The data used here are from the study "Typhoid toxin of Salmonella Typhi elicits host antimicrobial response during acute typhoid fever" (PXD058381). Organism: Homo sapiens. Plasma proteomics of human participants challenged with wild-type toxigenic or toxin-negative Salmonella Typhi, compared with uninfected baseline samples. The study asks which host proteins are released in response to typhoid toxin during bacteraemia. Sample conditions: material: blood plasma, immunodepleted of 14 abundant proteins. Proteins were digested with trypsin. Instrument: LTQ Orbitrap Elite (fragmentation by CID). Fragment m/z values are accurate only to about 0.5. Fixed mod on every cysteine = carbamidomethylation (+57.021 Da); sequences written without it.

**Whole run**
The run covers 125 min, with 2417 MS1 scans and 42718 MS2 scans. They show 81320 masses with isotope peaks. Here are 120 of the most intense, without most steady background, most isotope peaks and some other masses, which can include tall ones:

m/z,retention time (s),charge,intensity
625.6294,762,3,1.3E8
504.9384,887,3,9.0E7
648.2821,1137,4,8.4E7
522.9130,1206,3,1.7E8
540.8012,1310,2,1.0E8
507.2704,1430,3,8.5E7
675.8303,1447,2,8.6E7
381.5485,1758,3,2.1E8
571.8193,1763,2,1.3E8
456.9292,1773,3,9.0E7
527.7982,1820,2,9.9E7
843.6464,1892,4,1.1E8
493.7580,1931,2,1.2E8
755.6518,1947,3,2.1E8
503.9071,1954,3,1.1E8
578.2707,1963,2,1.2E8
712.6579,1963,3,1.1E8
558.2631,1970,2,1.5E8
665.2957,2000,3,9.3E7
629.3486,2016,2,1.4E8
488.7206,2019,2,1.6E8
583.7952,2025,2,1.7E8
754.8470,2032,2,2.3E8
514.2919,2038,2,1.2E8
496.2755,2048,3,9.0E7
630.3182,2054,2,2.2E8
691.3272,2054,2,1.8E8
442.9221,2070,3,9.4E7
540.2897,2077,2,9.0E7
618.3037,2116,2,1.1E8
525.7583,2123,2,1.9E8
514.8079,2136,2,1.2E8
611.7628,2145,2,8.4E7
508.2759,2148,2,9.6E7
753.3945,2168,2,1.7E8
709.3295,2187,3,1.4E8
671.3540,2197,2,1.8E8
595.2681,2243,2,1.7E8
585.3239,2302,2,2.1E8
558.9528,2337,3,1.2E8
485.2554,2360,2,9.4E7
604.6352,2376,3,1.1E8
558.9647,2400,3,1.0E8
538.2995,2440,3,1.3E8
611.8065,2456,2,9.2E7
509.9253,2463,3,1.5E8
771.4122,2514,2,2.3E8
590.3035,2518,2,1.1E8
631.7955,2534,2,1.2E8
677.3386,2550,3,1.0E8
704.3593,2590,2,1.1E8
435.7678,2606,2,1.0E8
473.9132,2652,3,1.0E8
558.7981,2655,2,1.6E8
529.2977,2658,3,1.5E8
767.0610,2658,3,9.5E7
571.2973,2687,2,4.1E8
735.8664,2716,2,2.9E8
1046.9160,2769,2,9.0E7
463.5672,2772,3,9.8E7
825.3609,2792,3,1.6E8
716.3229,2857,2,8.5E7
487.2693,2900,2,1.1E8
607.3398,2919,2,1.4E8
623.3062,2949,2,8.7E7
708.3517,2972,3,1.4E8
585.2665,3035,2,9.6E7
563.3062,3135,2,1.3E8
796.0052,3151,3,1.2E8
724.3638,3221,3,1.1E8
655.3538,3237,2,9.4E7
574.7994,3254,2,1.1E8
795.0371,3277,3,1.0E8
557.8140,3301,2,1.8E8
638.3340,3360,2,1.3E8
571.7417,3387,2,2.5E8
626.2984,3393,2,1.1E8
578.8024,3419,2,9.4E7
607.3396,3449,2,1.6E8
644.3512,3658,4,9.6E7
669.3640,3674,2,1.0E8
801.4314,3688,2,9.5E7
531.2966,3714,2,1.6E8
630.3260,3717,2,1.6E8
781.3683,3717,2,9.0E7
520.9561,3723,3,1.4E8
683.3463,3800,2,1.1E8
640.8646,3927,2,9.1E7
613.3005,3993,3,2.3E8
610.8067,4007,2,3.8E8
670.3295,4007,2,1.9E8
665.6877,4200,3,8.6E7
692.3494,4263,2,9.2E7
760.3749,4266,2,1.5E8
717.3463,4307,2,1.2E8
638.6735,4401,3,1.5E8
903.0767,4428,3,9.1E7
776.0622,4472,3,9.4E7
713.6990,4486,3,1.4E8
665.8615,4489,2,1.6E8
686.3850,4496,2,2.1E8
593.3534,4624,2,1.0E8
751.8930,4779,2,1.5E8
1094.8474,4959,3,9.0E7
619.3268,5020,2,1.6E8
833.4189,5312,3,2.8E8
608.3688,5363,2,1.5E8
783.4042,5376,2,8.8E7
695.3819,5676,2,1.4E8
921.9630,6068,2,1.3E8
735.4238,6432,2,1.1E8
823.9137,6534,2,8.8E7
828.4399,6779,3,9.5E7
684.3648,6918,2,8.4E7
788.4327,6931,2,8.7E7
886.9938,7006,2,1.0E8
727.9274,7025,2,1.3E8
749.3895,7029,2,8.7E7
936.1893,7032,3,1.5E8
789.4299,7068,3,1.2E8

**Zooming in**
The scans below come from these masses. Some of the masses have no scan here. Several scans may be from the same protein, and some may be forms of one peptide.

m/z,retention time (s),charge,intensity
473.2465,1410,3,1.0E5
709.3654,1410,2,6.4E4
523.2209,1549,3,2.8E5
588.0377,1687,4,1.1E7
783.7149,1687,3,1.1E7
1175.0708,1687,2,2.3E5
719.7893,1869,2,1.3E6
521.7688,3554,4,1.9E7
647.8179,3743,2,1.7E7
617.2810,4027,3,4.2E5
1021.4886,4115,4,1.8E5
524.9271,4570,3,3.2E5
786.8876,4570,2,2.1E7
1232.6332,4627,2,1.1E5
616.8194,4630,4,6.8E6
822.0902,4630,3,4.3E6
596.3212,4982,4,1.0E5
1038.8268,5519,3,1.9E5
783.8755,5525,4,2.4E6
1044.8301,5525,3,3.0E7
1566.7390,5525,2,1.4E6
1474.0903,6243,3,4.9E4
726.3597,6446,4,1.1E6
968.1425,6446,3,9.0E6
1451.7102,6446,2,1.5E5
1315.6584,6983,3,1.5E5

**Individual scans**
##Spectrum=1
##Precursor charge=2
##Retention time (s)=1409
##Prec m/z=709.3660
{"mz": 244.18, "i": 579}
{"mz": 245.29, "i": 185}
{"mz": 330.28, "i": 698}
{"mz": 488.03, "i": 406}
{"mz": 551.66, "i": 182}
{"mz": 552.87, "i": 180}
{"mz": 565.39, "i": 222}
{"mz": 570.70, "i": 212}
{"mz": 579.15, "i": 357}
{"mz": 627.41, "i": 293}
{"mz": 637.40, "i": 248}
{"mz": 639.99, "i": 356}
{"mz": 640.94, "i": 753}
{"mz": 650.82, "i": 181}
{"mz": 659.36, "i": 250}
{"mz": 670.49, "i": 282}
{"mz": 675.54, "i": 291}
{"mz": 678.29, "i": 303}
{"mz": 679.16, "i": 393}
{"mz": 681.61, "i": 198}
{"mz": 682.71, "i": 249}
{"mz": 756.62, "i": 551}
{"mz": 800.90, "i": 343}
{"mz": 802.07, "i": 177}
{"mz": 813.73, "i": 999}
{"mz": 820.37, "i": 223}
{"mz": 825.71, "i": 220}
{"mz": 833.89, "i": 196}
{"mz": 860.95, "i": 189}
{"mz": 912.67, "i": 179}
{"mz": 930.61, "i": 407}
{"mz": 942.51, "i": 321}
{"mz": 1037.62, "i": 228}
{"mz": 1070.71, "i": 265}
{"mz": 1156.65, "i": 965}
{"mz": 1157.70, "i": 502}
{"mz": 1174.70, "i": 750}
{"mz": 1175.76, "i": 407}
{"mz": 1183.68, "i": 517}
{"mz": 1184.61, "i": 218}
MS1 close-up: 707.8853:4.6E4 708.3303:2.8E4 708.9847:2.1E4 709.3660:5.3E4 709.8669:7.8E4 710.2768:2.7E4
Matches: {"HPLKPDNQPFPQ": "99%"}
Source protein: Histidine-rich glycoprotein (HRG, P04196)
Fragment assignments: y2 +PQ at 244.18, y8 at 942.51, y9 +K at 1070.71, y10 +L at 1183.68, y11^2+ +P at 640.94, b8 at 930.61, b10 +PF at 1174.70, b3-H2O at 330.28, b6-H2O at 670.49, b10-H2O at 1156.65, b10-H2O iso1 at 1157.70, b10 iso1 at 1175.76, y10 iso1 at 1184.61

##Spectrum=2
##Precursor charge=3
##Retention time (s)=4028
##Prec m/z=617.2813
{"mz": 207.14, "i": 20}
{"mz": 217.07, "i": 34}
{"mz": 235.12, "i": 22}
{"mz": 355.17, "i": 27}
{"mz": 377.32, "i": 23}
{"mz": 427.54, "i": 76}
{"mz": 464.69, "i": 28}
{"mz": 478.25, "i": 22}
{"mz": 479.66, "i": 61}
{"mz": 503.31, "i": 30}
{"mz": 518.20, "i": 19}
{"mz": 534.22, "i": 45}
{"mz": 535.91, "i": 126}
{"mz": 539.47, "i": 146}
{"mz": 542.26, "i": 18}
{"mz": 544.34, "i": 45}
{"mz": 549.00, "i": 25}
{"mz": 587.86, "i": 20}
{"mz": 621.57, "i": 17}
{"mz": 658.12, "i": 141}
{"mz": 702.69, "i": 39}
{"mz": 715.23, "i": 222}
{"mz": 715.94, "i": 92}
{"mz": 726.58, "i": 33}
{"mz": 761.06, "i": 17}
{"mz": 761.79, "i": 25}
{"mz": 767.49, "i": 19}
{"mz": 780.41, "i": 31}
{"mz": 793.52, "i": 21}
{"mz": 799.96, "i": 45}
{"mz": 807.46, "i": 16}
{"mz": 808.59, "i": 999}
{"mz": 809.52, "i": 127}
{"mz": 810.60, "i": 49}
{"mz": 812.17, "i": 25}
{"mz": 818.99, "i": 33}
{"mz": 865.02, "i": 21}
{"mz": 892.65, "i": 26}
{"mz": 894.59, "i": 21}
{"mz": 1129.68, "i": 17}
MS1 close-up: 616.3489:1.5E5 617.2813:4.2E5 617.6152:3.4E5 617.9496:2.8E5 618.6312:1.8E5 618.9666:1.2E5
Matches: {"AYWDIMISNHQNSN(+0.98)R": "55%", "AYWDIMISNHQN(+0.98)SNR": "15%", "AYWDIMISN(+0.98)HQNSNR": "10%", "AYWDIMISNHQ(+0.98)NSNR": "5%"}
The doubt is over which residue is modified.
Source protein: Serum amyloid A-4 protein (SAA4, P35542)
Fragment assignments for the leading candidate: y3 +SN(+0.98)R at 377.32, y9^2+ at 535.91, y11^2+ +IM at 658.12, y12^2+ +D at 715.23, y13^2+ +W at 808.59, b2 +AY at 235.12, b6 at 780.41, b2-H2O at 217.07, a2 at 207.14, y13^3+ or b9-NH3^2+ at 539.47

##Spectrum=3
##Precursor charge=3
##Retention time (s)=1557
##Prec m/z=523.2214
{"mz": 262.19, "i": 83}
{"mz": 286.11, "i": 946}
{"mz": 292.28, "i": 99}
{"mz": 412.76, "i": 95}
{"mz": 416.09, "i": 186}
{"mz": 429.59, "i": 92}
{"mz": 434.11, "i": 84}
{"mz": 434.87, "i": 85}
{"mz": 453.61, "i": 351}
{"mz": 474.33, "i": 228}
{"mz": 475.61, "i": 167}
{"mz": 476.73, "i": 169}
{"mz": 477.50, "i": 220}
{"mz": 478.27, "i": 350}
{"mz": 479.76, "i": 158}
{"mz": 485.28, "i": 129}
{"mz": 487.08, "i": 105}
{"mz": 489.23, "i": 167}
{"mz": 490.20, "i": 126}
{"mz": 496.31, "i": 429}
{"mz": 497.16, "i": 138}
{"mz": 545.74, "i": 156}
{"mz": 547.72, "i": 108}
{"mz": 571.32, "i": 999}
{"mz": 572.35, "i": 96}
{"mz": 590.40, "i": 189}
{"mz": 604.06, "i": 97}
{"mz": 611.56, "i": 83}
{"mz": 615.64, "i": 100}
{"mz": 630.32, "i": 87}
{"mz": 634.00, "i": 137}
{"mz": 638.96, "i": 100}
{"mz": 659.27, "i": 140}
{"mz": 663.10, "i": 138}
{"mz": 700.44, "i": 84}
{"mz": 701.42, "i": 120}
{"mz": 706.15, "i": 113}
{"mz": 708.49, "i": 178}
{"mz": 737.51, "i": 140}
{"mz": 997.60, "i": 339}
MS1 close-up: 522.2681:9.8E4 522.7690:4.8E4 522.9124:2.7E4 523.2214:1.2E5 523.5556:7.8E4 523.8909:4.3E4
Matches: {"KYWN(+0.98)DCEPPDSR": "95%"}
Source protein: Histidine-rich glycoprotein (HRG, P04196)
Fragment assignments: y2 +SR at 262.19, y4 +PD at 474.33, y5 +P at 571.32, y5^2+ at 286.11, y6 +E at 700.44, y9^2+ +N(+0.98)DC at 545.74, y10^2+ +W at 638.96, b2 +KY at 292.28, b3 +W at 478.27, b5 +N(+0.98)D at 708.49, b6^2+ +C at 434.87, b7 +E at 997.60, b8^2+ +P at 547.72, y5 iso1 at 572.35

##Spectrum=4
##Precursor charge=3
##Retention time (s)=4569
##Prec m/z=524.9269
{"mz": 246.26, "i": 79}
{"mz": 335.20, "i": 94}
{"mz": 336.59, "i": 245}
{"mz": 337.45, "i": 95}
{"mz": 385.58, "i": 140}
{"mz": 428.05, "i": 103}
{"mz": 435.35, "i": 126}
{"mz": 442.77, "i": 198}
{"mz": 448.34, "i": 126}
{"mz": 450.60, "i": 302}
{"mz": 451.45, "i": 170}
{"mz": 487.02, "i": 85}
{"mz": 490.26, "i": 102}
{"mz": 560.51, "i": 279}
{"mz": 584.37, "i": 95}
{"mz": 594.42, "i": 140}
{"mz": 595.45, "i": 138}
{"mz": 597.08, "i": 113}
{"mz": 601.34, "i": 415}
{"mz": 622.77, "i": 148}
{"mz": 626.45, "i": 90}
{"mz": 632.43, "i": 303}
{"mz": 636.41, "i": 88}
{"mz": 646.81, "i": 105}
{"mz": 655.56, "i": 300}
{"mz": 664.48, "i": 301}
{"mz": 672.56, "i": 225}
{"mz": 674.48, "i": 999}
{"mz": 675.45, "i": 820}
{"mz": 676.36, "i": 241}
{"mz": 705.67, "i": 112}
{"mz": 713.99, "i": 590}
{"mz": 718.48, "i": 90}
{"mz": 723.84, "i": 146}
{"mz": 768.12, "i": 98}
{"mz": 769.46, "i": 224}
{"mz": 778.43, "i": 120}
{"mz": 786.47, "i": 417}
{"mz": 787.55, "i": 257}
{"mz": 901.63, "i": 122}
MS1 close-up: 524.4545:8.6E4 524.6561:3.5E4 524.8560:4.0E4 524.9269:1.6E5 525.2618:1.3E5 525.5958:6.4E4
Matches: {"QEDDLANINQWVK": "99%"}
Source protein: Alpha-2-antiplasmin (SERPINF2, P08697)
Fragment assignments: y2 +VK at 246.26, y4 +QW at 560.51, y5 +N at 674.48, y7 +NI at 901.63, y8^2+ +A at 487.02, b5 at 601.34, b7 +AN at 786.47, b8^2+ +I at 450.60, b11^2+ +NQW at 664.48, b12^2+ +V at 713.99, b5-NH3 at 584.37, b11-H2O^2+ at 655.56

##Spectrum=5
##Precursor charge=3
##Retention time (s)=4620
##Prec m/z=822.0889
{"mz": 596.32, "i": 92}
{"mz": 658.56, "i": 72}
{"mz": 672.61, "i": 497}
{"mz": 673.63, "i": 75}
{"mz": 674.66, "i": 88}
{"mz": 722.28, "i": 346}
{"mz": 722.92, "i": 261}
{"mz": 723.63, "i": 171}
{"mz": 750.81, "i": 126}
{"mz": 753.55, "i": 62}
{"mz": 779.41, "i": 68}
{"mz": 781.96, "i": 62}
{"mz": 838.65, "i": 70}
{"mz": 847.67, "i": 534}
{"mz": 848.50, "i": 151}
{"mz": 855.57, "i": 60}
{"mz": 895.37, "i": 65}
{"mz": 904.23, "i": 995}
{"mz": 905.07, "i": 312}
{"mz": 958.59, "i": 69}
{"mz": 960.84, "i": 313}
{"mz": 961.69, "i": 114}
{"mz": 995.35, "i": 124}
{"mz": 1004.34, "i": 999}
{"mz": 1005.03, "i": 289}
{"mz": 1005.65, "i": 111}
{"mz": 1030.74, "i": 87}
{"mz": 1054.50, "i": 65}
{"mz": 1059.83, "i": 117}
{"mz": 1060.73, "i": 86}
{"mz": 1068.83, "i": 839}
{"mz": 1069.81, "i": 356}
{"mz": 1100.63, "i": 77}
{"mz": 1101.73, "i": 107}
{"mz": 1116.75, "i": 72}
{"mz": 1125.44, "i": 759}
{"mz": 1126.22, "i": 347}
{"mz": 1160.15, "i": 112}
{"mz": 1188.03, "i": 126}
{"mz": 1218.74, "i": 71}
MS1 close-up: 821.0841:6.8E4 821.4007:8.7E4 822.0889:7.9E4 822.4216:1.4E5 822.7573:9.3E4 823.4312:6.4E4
Matches: {"TNLESILSYPKDFTCVHQALK": "99%"}
Source protein: Plasma protease C1 inhibitor (SERPING1, P05155)
Fragment assignments: y5 at 596.32, y7 +CV at 855.57, y10 +DFT at 1218.74, y12^2+ +PK at 722.28, y14^2+ +SY at 847.67, y15^2+ +L at 904.23, y16^2+ +I at 960.84, y17^2+ +S at 1004.34, y18^2+ +E at 1068.83, y19^2+ +L at 1125.44, y19^3+ at 750.81, b6 at 658.56, b7-H2O at 753.55, b10-H2O at 1100.63

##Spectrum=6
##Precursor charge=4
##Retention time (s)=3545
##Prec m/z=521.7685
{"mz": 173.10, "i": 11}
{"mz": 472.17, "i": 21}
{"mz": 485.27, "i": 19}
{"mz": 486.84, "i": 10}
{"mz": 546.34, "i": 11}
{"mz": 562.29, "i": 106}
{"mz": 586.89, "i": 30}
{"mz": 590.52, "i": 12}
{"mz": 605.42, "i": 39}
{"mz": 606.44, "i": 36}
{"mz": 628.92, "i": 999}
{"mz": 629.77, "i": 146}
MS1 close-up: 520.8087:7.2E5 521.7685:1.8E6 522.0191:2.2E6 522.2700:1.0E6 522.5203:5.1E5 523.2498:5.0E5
Matches: {"(+42.01)-MRPDSPTMAAPAESLRRR": "60%"}
Source protein: Lipase maturation factor 1 (LMF1, Q96S06), if the peptide is right
Fragment assignments: y11^2+ or b5 at 628.92

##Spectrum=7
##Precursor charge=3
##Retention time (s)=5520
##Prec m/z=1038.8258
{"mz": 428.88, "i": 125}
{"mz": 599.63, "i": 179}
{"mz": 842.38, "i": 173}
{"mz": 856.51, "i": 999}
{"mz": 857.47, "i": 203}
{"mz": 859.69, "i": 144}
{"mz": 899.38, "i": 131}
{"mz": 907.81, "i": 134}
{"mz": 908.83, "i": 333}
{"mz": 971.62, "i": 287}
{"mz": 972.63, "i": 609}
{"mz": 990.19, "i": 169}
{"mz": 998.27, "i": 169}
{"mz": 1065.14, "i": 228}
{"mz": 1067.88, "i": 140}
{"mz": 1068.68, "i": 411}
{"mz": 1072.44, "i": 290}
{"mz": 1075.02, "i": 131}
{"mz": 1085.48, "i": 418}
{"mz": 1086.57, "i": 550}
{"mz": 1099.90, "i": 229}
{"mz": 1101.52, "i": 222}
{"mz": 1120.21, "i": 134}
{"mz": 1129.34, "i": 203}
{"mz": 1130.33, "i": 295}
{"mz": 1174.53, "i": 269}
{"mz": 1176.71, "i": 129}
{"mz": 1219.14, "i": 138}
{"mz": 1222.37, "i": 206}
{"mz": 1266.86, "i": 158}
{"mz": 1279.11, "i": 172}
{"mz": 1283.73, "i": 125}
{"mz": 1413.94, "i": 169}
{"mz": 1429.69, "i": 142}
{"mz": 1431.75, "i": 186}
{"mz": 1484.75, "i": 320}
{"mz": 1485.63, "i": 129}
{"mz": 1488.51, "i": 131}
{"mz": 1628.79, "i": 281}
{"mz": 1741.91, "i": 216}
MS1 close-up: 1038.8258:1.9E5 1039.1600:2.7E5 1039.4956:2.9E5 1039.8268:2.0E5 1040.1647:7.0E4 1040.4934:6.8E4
Matches: {"LQETSNWLLSQQQAD(-18.01)GSFQDPCPVLDR": "20%", "LQETSNWLLSQQQADGS(-18.01)FQDPCPVLDR": "10%"}
The doubt is over which residue is modified.
Source protein: Complement C4-A (C4A, P0C0L4), if the peptide is right
Fragment assignments for the leading candidate: y5 at 599.63, y7 +PC at 856.51, y7^2+ at 428.88, y8 +D at 971.62, y16^2+ at 907.81, b7 at 859.69, b8 +L at 972.63, b9 +L at 1085.48, b20^2+ at 1130.33, b7-NH3 at 842.38, b9-NH3 at 1068.68, b11-NH3 at 1283.73, y19^2+ or b19^2+ at 1072.44, y7 iso1 at 857.47

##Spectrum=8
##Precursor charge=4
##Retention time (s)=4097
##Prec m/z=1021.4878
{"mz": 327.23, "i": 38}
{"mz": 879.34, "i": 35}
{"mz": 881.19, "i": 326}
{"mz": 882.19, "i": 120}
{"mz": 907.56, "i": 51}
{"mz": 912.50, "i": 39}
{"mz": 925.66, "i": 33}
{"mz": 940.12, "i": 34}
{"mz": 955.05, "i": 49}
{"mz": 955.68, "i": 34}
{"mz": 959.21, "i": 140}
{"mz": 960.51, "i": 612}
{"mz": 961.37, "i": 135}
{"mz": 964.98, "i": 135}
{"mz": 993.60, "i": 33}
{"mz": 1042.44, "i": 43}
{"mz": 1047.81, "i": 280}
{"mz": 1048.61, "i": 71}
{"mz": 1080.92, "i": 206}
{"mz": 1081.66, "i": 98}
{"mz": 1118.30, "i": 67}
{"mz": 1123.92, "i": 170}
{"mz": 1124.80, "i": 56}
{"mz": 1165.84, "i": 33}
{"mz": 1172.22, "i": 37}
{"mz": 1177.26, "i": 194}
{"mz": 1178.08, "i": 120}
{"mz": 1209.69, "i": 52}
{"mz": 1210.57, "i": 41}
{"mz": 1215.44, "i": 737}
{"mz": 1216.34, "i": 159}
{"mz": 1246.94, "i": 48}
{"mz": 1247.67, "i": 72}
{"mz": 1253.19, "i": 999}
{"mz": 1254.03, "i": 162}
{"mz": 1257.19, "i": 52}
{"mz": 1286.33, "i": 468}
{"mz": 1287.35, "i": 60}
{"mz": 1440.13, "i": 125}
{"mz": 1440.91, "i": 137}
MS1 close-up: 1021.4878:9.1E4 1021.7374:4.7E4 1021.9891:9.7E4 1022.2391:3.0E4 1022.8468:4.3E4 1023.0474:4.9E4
Matches: {"NLVINCEVFDPQEHENIN(+0.98)GVPPHLGHPFHWGGHER": "30%"}
Source protein: Histidine-rich glycoprotein (HRG, P04196), if the peptide is right
Fragment assignments: y15^2+ at 881.19, y17^2+ +GV at 959.21, y25^2+ at 1440.13, y25^3+ at 960.51, y27^3+ +FD at 1047.81, y28^3+ +V at 1080.92, y29^3+ +E at 1123.92, y31^3+ +NC at 1215.44, y32^3+ +I at 1253.19, y33^3+ +V at 1286.33, b3 +NLV at 327.23, y30^3+ or b30^3+ at 1177.26

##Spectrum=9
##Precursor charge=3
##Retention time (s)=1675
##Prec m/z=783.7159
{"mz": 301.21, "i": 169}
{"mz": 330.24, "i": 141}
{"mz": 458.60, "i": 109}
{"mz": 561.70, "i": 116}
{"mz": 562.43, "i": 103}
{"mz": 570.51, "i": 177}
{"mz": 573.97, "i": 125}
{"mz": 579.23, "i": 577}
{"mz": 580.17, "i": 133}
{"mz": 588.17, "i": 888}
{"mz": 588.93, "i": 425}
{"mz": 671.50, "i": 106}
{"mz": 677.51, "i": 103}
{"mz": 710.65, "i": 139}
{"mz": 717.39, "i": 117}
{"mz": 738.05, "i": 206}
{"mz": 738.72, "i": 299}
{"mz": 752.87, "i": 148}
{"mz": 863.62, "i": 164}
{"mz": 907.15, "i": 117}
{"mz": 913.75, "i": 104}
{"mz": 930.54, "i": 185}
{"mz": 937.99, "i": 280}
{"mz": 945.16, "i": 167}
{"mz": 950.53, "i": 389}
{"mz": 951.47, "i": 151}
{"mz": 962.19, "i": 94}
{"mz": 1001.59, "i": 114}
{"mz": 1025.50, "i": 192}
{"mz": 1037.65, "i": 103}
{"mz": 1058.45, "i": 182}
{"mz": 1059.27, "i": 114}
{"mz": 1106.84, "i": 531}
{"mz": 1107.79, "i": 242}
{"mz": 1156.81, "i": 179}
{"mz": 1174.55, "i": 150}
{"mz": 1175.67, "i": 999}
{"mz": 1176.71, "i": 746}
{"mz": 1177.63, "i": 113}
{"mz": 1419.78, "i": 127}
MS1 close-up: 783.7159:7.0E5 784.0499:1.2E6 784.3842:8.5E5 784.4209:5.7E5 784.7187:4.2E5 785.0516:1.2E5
Compared with scan 1, this peptide measures about 931.41 Da heavier. Recurring here: scan 1's b8 and b10. Moved by the same mass, divided by the ion's charge: that scan's y2 to 1175.67 (y11 here), y11^2+ to 1106.84 (y20^2+ here).
Matches: {"HPLKPDNQPFPQSVSESCPGK": "99%"}
Source protein: Histidine-rich glycoprotein (HRG, P04196)
Fragment assignments: y3 +PGK at 301.21, y6 +ESC at 677.51, y8 +VS at 863.62, y9 +S at 950.53, y11 +PQ at 1175.67, y13 +PF at 1419.78, y13^2+ at 710.65, y18^2+ at 1001.59, y19^2+ +L at 1058.45, y20^2+ +P at 1106.84, b8 at 930.54, b10 +PF at 1174.55, b17^2+ at 945.16, b3-H2O at 330.24, b6-NH3 at 671.50, b10^2+ or y11^2+ at 588.17, y9 iso1 at 951.47, y11 iso1 at 1176.71

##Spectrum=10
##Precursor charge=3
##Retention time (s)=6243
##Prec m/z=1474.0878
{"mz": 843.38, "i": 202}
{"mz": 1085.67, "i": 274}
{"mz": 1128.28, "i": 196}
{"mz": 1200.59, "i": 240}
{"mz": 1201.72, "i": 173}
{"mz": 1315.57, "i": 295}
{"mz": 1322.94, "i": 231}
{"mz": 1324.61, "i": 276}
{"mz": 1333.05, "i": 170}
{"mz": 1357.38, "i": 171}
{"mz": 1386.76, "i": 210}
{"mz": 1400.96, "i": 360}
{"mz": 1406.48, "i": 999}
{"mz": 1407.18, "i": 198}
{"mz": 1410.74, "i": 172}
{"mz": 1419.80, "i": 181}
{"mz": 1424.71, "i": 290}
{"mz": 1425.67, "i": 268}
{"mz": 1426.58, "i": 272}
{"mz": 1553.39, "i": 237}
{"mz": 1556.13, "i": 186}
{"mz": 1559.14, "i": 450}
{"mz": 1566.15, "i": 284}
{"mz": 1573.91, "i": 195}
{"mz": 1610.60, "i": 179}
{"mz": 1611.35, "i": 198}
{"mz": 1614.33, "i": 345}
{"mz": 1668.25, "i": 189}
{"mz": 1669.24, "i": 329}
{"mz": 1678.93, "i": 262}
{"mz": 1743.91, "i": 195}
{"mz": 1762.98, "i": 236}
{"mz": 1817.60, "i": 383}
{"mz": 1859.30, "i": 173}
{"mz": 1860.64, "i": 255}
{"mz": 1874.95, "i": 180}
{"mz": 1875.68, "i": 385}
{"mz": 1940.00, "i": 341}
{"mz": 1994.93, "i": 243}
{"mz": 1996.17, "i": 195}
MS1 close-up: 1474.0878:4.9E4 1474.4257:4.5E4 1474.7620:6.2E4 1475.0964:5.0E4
Matches: {"GFPIKEDFLEQSEQLFGAKPVSLTGKQ(+0.98)EDDLANINQWVK": "30%", "GFPIKEDFLEQSEQ(+0.98)LFGAKPVSLTGKQEDDLANINQWVK": "25%", "GFPIKEDFLEQ(+0.98)SEQLFGAKPVSLTGKQEDDLANINQWVK": "15%"}
The doubt is over which residue is modified.
Source protein: Alpha-2-antiplasmin (SERPINF2, P08697), if the peptide is right
Fragment assignments for the leading candidate: y9 at 1085.67, y10 +D at 1200.59, y11 +D at 1315.57, y13 +Q(+0.98)E at 1573.91, y25^2+ at 1386.76, y28^2+ +SEQ at 1559.14, y33^2+ at 1874.95, y37^3+ at 1406.48, b26^2+ at 1424.71, b28^2+ +Q(+0.98)E at 1553.39, b29^2+ +D at 1610.60, b30^2+ +D at 1668.25, y12-H2O at 1426.58, b24-H2O^2+ at 1322.94, y31^2+ or b15-H2O at 1743.91, y32^2+ or b33^2+ at 1817.60, y10 iso1 at 1201.72

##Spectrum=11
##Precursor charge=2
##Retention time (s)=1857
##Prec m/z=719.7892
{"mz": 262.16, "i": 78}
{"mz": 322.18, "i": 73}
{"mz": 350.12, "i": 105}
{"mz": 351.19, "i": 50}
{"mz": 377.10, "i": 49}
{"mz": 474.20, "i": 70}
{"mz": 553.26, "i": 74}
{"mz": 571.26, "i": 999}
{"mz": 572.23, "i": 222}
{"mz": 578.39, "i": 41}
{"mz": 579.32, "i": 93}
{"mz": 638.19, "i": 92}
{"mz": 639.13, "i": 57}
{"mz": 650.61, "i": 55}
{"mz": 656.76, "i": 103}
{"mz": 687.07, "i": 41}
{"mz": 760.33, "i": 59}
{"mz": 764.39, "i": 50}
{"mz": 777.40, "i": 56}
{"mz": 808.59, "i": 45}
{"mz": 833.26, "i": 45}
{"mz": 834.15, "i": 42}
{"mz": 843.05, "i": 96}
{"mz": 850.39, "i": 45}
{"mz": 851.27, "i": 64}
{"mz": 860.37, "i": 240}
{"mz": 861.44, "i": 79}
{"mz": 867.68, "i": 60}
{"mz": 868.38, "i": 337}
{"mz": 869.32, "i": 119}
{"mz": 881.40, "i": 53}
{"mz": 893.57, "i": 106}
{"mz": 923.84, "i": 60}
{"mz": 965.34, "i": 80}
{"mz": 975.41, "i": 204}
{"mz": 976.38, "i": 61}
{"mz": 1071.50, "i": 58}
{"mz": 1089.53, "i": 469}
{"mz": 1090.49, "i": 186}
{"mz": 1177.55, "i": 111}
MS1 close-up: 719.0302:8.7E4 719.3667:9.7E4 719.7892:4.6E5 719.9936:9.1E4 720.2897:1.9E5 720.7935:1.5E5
Relative to scan 3, this peptide measures about 129.08 Da lighter. The peaks in common include scan 3's y2, y4 and y5. Moved by the same mass: scan 3's b5 to 579.32 (b4 here), b7 to 868.38 (b6 here).
Matches: {"YWNDCEPPDSR": "99%"}
Source protein: Histidine-rich glycoprotein (HRG, P04196)
Fragment assignments: y2 +SR at 262.16, y3 +D at 377.10, y4 +P at 474.20, y5 +P at 571.26, y7 +CE at 860.37, y8 +D at 975.41, y9 +N at 1089.53, y10^2+ +W at 638.19, b2 +YW at 350.12, b4 +ND at 579.32, b6 +CE at 868.38, b7 +P at 965.34, b9 +PD at 1177.55, y5-H2O at 553.26, y9-H2O at 1071.50, b6-H2O at 850.39, b6-NH3 at 851.27, a2 at 322.18, y5 iso1 at 572.23, y7 iso1 at 861.44, b6 iso1 at 869.32, y8 iso1 at 976.38, y9 iso1 at 1090.49

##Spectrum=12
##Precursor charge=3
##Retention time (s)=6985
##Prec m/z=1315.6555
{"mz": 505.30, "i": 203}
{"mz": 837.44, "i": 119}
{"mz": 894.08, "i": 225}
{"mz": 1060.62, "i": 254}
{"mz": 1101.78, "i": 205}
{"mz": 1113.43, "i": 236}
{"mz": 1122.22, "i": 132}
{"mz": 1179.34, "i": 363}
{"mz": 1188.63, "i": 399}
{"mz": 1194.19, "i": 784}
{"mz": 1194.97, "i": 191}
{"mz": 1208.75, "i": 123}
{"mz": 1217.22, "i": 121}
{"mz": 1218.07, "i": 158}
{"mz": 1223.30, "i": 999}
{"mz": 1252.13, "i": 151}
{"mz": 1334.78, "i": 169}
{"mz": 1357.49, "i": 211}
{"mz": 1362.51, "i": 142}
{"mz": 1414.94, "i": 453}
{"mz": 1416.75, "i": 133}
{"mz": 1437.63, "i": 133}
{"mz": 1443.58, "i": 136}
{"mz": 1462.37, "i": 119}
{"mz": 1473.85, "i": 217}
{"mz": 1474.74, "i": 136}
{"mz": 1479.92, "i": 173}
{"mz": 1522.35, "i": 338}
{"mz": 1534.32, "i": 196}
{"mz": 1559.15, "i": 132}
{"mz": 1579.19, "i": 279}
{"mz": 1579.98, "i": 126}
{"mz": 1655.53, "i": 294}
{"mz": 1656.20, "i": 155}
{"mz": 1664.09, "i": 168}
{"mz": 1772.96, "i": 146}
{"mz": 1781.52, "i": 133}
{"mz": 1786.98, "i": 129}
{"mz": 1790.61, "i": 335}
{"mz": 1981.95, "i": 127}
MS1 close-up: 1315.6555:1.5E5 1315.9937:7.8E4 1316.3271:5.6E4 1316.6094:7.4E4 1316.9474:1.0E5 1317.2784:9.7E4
Matches: {"NYSPYYNTIDDLKDQ(+0.98)IVDLTVGNNKTLLDIDNTR": "40%", "NYSPYYN(+0.98)TIDDLKDQIVDLTVGNNKTLLDIDNTR": "10%", "NYSPYYNTIDDLKDQIVDLTVGNNKTLLDIDNTR as its M+1 isotope": "5%", "N(+0.98)YSPYYNTIDDLKDQIVDLTVGNNKTLLDIDNTR": "5%"}
Source protein: Keratin, type I cytoskeletal 9 (KRT9, P35527) (or a close relative), a common contaminant, if the peptide is right
Fragment assignments for the leading candidate: y4 at 505.30, y9 at 1060.62, y10 +K at 1188.63, y12 +NN at 1416.75, y13 +G at 1473.85, y15^2+ +TV at 837.44, y16 +L at 1786.98, y16^2+ at 894.08, y20^2+ at 1122.22, y21^2+ +D at 1179.34, y25^2+ at 1414.94, y27^2+ +TI at 1522.35, y28^2+ +N at 1579.19, y31^2+ +PYY at 1790.61, y31^3+ at 1194.19, y32^3+ +S at 1223.30, b25^2+ at 1443.58, y20-H2O^2+ at 1113.43, b29-H2O^2+ at 1655.53, y13 iso1 at 1474.74

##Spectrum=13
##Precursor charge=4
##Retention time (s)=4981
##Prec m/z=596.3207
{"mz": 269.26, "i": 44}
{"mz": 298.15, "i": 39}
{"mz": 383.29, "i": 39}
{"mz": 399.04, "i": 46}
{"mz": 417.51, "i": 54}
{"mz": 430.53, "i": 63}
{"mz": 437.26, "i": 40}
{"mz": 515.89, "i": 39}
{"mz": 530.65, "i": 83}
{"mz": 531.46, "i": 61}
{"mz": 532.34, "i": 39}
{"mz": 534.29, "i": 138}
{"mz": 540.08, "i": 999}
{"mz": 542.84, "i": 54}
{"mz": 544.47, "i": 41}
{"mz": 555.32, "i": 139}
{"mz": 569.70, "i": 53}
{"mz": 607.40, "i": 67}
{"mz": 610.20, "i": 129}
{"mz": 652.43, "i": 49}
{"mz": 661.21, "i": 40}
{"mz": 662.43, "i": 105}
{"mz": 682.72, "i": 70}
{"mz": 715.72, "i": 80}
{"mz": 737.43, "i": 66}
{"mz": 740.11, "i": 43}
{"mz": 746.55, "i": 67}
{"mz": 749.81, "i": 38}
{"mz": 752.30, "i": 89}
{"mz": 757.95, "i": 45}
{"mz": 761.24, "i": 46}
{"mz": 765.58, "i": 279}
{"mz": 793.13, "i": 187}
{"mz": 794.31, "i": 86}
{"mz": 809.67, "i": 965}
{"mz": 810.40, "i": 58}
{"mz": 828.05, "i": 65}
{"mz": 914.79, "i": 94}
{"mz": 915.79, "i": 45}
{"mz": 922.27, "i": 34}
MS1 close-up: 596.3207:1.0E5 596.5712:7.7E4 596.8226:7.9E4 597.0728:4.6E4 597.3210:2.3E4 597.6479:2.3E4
Matches: not identified

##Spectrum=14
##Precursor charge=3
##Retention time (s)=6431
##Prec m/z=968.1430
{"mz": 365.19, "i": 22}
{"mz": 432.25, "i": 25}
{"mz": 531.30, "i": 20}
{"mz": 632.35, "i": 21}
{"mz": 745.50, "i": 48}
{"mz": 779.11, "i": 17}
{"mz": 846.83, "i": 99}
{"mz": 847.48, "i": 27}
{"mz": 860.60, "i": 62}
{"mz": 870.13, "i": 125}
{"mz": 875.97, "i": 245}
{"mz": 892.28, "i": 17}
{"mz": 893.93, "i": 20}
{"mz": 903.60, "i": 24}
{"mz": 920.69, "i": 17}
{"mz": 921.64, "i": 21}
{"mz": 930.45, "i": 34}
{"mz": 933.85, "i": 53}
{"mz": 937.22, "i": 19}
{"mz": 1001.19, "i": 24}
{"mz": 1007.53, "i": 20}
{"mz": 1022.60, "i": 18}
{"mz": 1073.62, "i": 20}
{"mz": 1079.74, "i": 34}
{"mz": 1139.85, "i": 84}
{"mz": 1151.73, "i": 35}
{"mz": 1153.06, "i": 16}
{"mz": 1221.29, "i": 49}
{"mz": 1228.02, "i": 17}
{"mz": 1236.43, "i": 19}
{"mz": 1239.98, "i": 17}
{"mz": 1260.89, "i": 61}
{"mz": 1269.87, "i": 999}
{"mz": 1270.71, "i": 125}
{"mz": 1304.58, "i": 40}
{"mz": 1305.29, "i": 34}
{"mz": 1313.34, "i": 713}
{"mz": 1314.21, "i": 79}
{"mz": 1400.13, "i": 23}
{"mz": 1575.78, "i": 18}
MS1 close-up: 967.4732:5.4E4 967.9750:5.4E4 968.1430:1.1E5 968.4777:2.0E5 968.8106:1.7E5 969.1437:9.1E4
Matches: {"NYSPYYNTIDDLKDQIVDLTVGNNK": "99%"}
Source protein: Keratin, type I cytoskeletal 9 (KRT9, P35527) (or a close relative), a common contaminant
Fragment assignments: y4 at 432.25, y5 +V at 531.30, y6 +T at 632.35, y7 +L at 745.50, y8 +D at 860.60, y16^2+ at 893.93, y18^2+ +TI at 1001.19, y20^2+ +YN at 1139.85, y21^2+ +Y at 1221.29, y22^2+ +P at 1269.87, y22^3+ at 846.83, y23^2+ +S at 1313.34, y23^3+ at 875.97, y24^3+ +Y at 930.45, b3 +NYS at 365.19, b18^2+ at 1079.74, y22-H2O^2+ at 1260.89, y23-H2O^3+ or y23-NH3^3+ at 870.13

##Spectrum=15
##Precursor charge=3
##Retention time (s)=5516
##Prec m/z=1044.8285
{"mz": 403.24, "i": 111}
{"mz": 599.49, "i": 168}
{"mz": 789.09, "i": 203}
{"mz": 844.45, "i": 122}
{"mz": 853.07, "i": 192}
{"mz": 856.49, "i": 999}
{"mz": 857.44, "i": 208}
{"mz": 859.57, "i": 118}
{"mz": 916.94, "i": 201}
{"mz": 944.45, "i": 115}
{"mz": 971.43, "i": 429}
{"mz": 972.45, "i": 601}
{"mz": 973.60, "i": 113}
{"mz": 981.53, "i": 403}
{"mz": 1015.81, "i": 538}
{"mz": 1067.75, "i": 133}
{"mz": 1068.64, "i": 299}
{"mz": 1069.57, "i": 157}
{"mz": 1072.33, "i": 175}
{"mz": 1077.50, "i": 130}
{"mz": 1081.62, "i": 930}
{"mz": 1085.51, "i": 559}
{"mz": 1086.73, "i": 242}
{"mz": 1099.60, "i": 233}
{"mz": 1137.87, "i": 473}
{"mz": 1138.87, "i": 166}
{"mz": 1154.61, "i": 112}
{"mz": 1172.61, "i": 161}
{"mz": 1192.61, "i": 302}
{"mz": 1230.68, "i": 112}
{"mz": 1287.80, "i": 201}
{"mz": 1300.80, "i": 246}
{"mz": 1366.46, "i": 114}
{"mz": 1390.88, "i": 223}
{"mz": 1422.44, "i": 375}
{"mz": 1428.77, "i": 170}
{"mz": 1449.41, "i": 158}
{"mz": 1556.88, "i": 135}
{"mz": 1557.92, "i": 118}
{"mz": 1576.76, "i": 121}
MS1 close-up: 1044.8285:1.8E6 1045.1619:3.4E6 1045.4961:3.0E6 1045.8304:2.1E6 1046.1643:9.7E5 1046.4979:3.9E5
Matches: {"LQETSNWLLSQQQADGSFQDPCPVLDR": "99%"}
Source protein: Complement C4-A (C4A, P0C0L4)
Fragment assignments: y3 +LDR at 403.24, y5 +PV at 599.49, y7 +PC at 856.49, y8 +D at 971.43, y9 +Q at 1099.60, y12 +GSF at 1390.88, y14 +AD at 1576.76, y14^2+ at 789.09, y15^2+ +Q at 853.07, y16^2+ +Q at 916.94, y20^2+ at 1137.87, y21^2+ +W at 1230.68, y22^2+ +N at 1287.80, b7 at 859.57, b8 +L at 972.45, b9 +L at 1085.51, b10 +S at 1172.61, b11 +Q at 1300.80, b12 +Q at 1428.77, b13 +Q at 1556.88, b25^2+ at 1422.44, b9-H2O at 1067.75, b9-NH3 at 1068.64, b10-H2O at 1154.61, y7 iso1 at 857.44, b8 iso1 at 973.60, b9-NH3 iso1 at 1069.57, b13 iso1 at 1557.92

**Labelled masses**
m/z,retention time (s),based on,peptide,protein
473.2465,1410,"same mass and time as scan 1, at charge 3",HPLKPDNQPFPQ,HRG
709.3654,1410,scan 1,HPLKPDNQPFPQ,HRG
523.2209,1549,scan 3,KYWN(+0.98)DCEPPDSR,HRG
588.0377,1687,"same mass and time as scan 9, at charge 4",HPLKPDNQPFPQSVSESCPGK,HRG
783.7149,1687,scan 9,HPLKPDNQPFPQSVSESCPGK,HRG
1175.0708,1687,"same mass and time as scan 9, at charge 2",HPLKPDNQPFPQSVSESCPGK,HRG
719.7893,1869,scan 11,YWNDCEPPDSR,HRG
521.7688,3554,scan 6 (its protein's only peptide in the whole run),(+42.01)-MRPDSPTMAAPAESLRRR (uncertain),"LMF1, if the peptide is right (rests on one peptide)"
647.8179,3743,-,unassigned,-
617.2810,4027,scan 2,AYWDIMISNHQNSN(+0.98)R (site uncertain),SAA4
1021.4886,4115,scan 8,NLVINCEVFDPQEHENIN(+0.98)GVPPHLGHPFHWGGHER (only a guess),"HRG, if the peptide is right"
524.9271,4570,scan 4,QEDDLANINQWVK,SERPINF2
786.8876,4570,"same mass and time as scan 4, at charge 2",QEDDLANINQWVK,SERPINF2
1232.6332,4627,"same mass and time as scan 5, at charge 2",TNLESILSYPKDFTCVHQALK,SERPING1
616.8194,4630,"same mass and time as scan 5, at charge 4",TNLESILSYPKDFTCVHQALK,SERPING1
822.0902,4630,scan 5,TNLESILSYPKDFTCVHQALK,SERPING1
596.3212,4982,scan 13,unassigned,-
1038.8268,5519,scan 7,LQETSNWLLSQQQAD(-18.01)GSFQDPCPVLDR (only a guess),"C4A, if the peptide is right"
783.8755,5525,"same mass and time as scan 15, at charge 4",LQETSNWLLSQQQADGSFQDPCPVLDR,C4A
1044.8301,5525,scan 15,LQETSNWLLSQQQADGSFQDPCPVLDR,C4A
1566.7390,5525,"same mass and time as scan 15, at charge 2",LQETSNWLLSQQQADGSFQDPCPVLDR,C4A
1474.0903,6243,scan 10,GFPIKEDFLEQSEQLFGAKPVSLTGKQ(+0.98)EDDLANINQWVK (only a guess),"SERPINF2, if the peptide is right"
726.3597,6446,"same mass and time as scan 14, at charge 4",NYSPYYNTIDDLKDQIVDLTVGNNK,"KRT9 (or a close relative), a contaminant"
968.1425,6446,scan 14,NYSPYYNTIDDLKDQIVDLTVGNNK,"KRT9 (or a close relative), a contaminant"
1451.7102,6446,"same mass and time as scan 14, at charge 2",NYSPYYNTIDDLKDQIVDLTVGNNK,"KRT9 (or a close relative), a contaminant"
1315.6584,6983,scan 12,NYSPYYNTIDDLKDQ(+0.98)IVDLTVGNNKTLLDIDNTR (only a guess),"KRT9 (or a close relative), a contaminant, if the peptide is right"

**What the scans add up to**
- Scans 1, 3, 9 and 11: 4 peptides of Histidine-rich glycoprotein (HRG, P04196). These scans cover residues 84-95 and 487-507 of its 525 residues. Scan 8 may belong here too.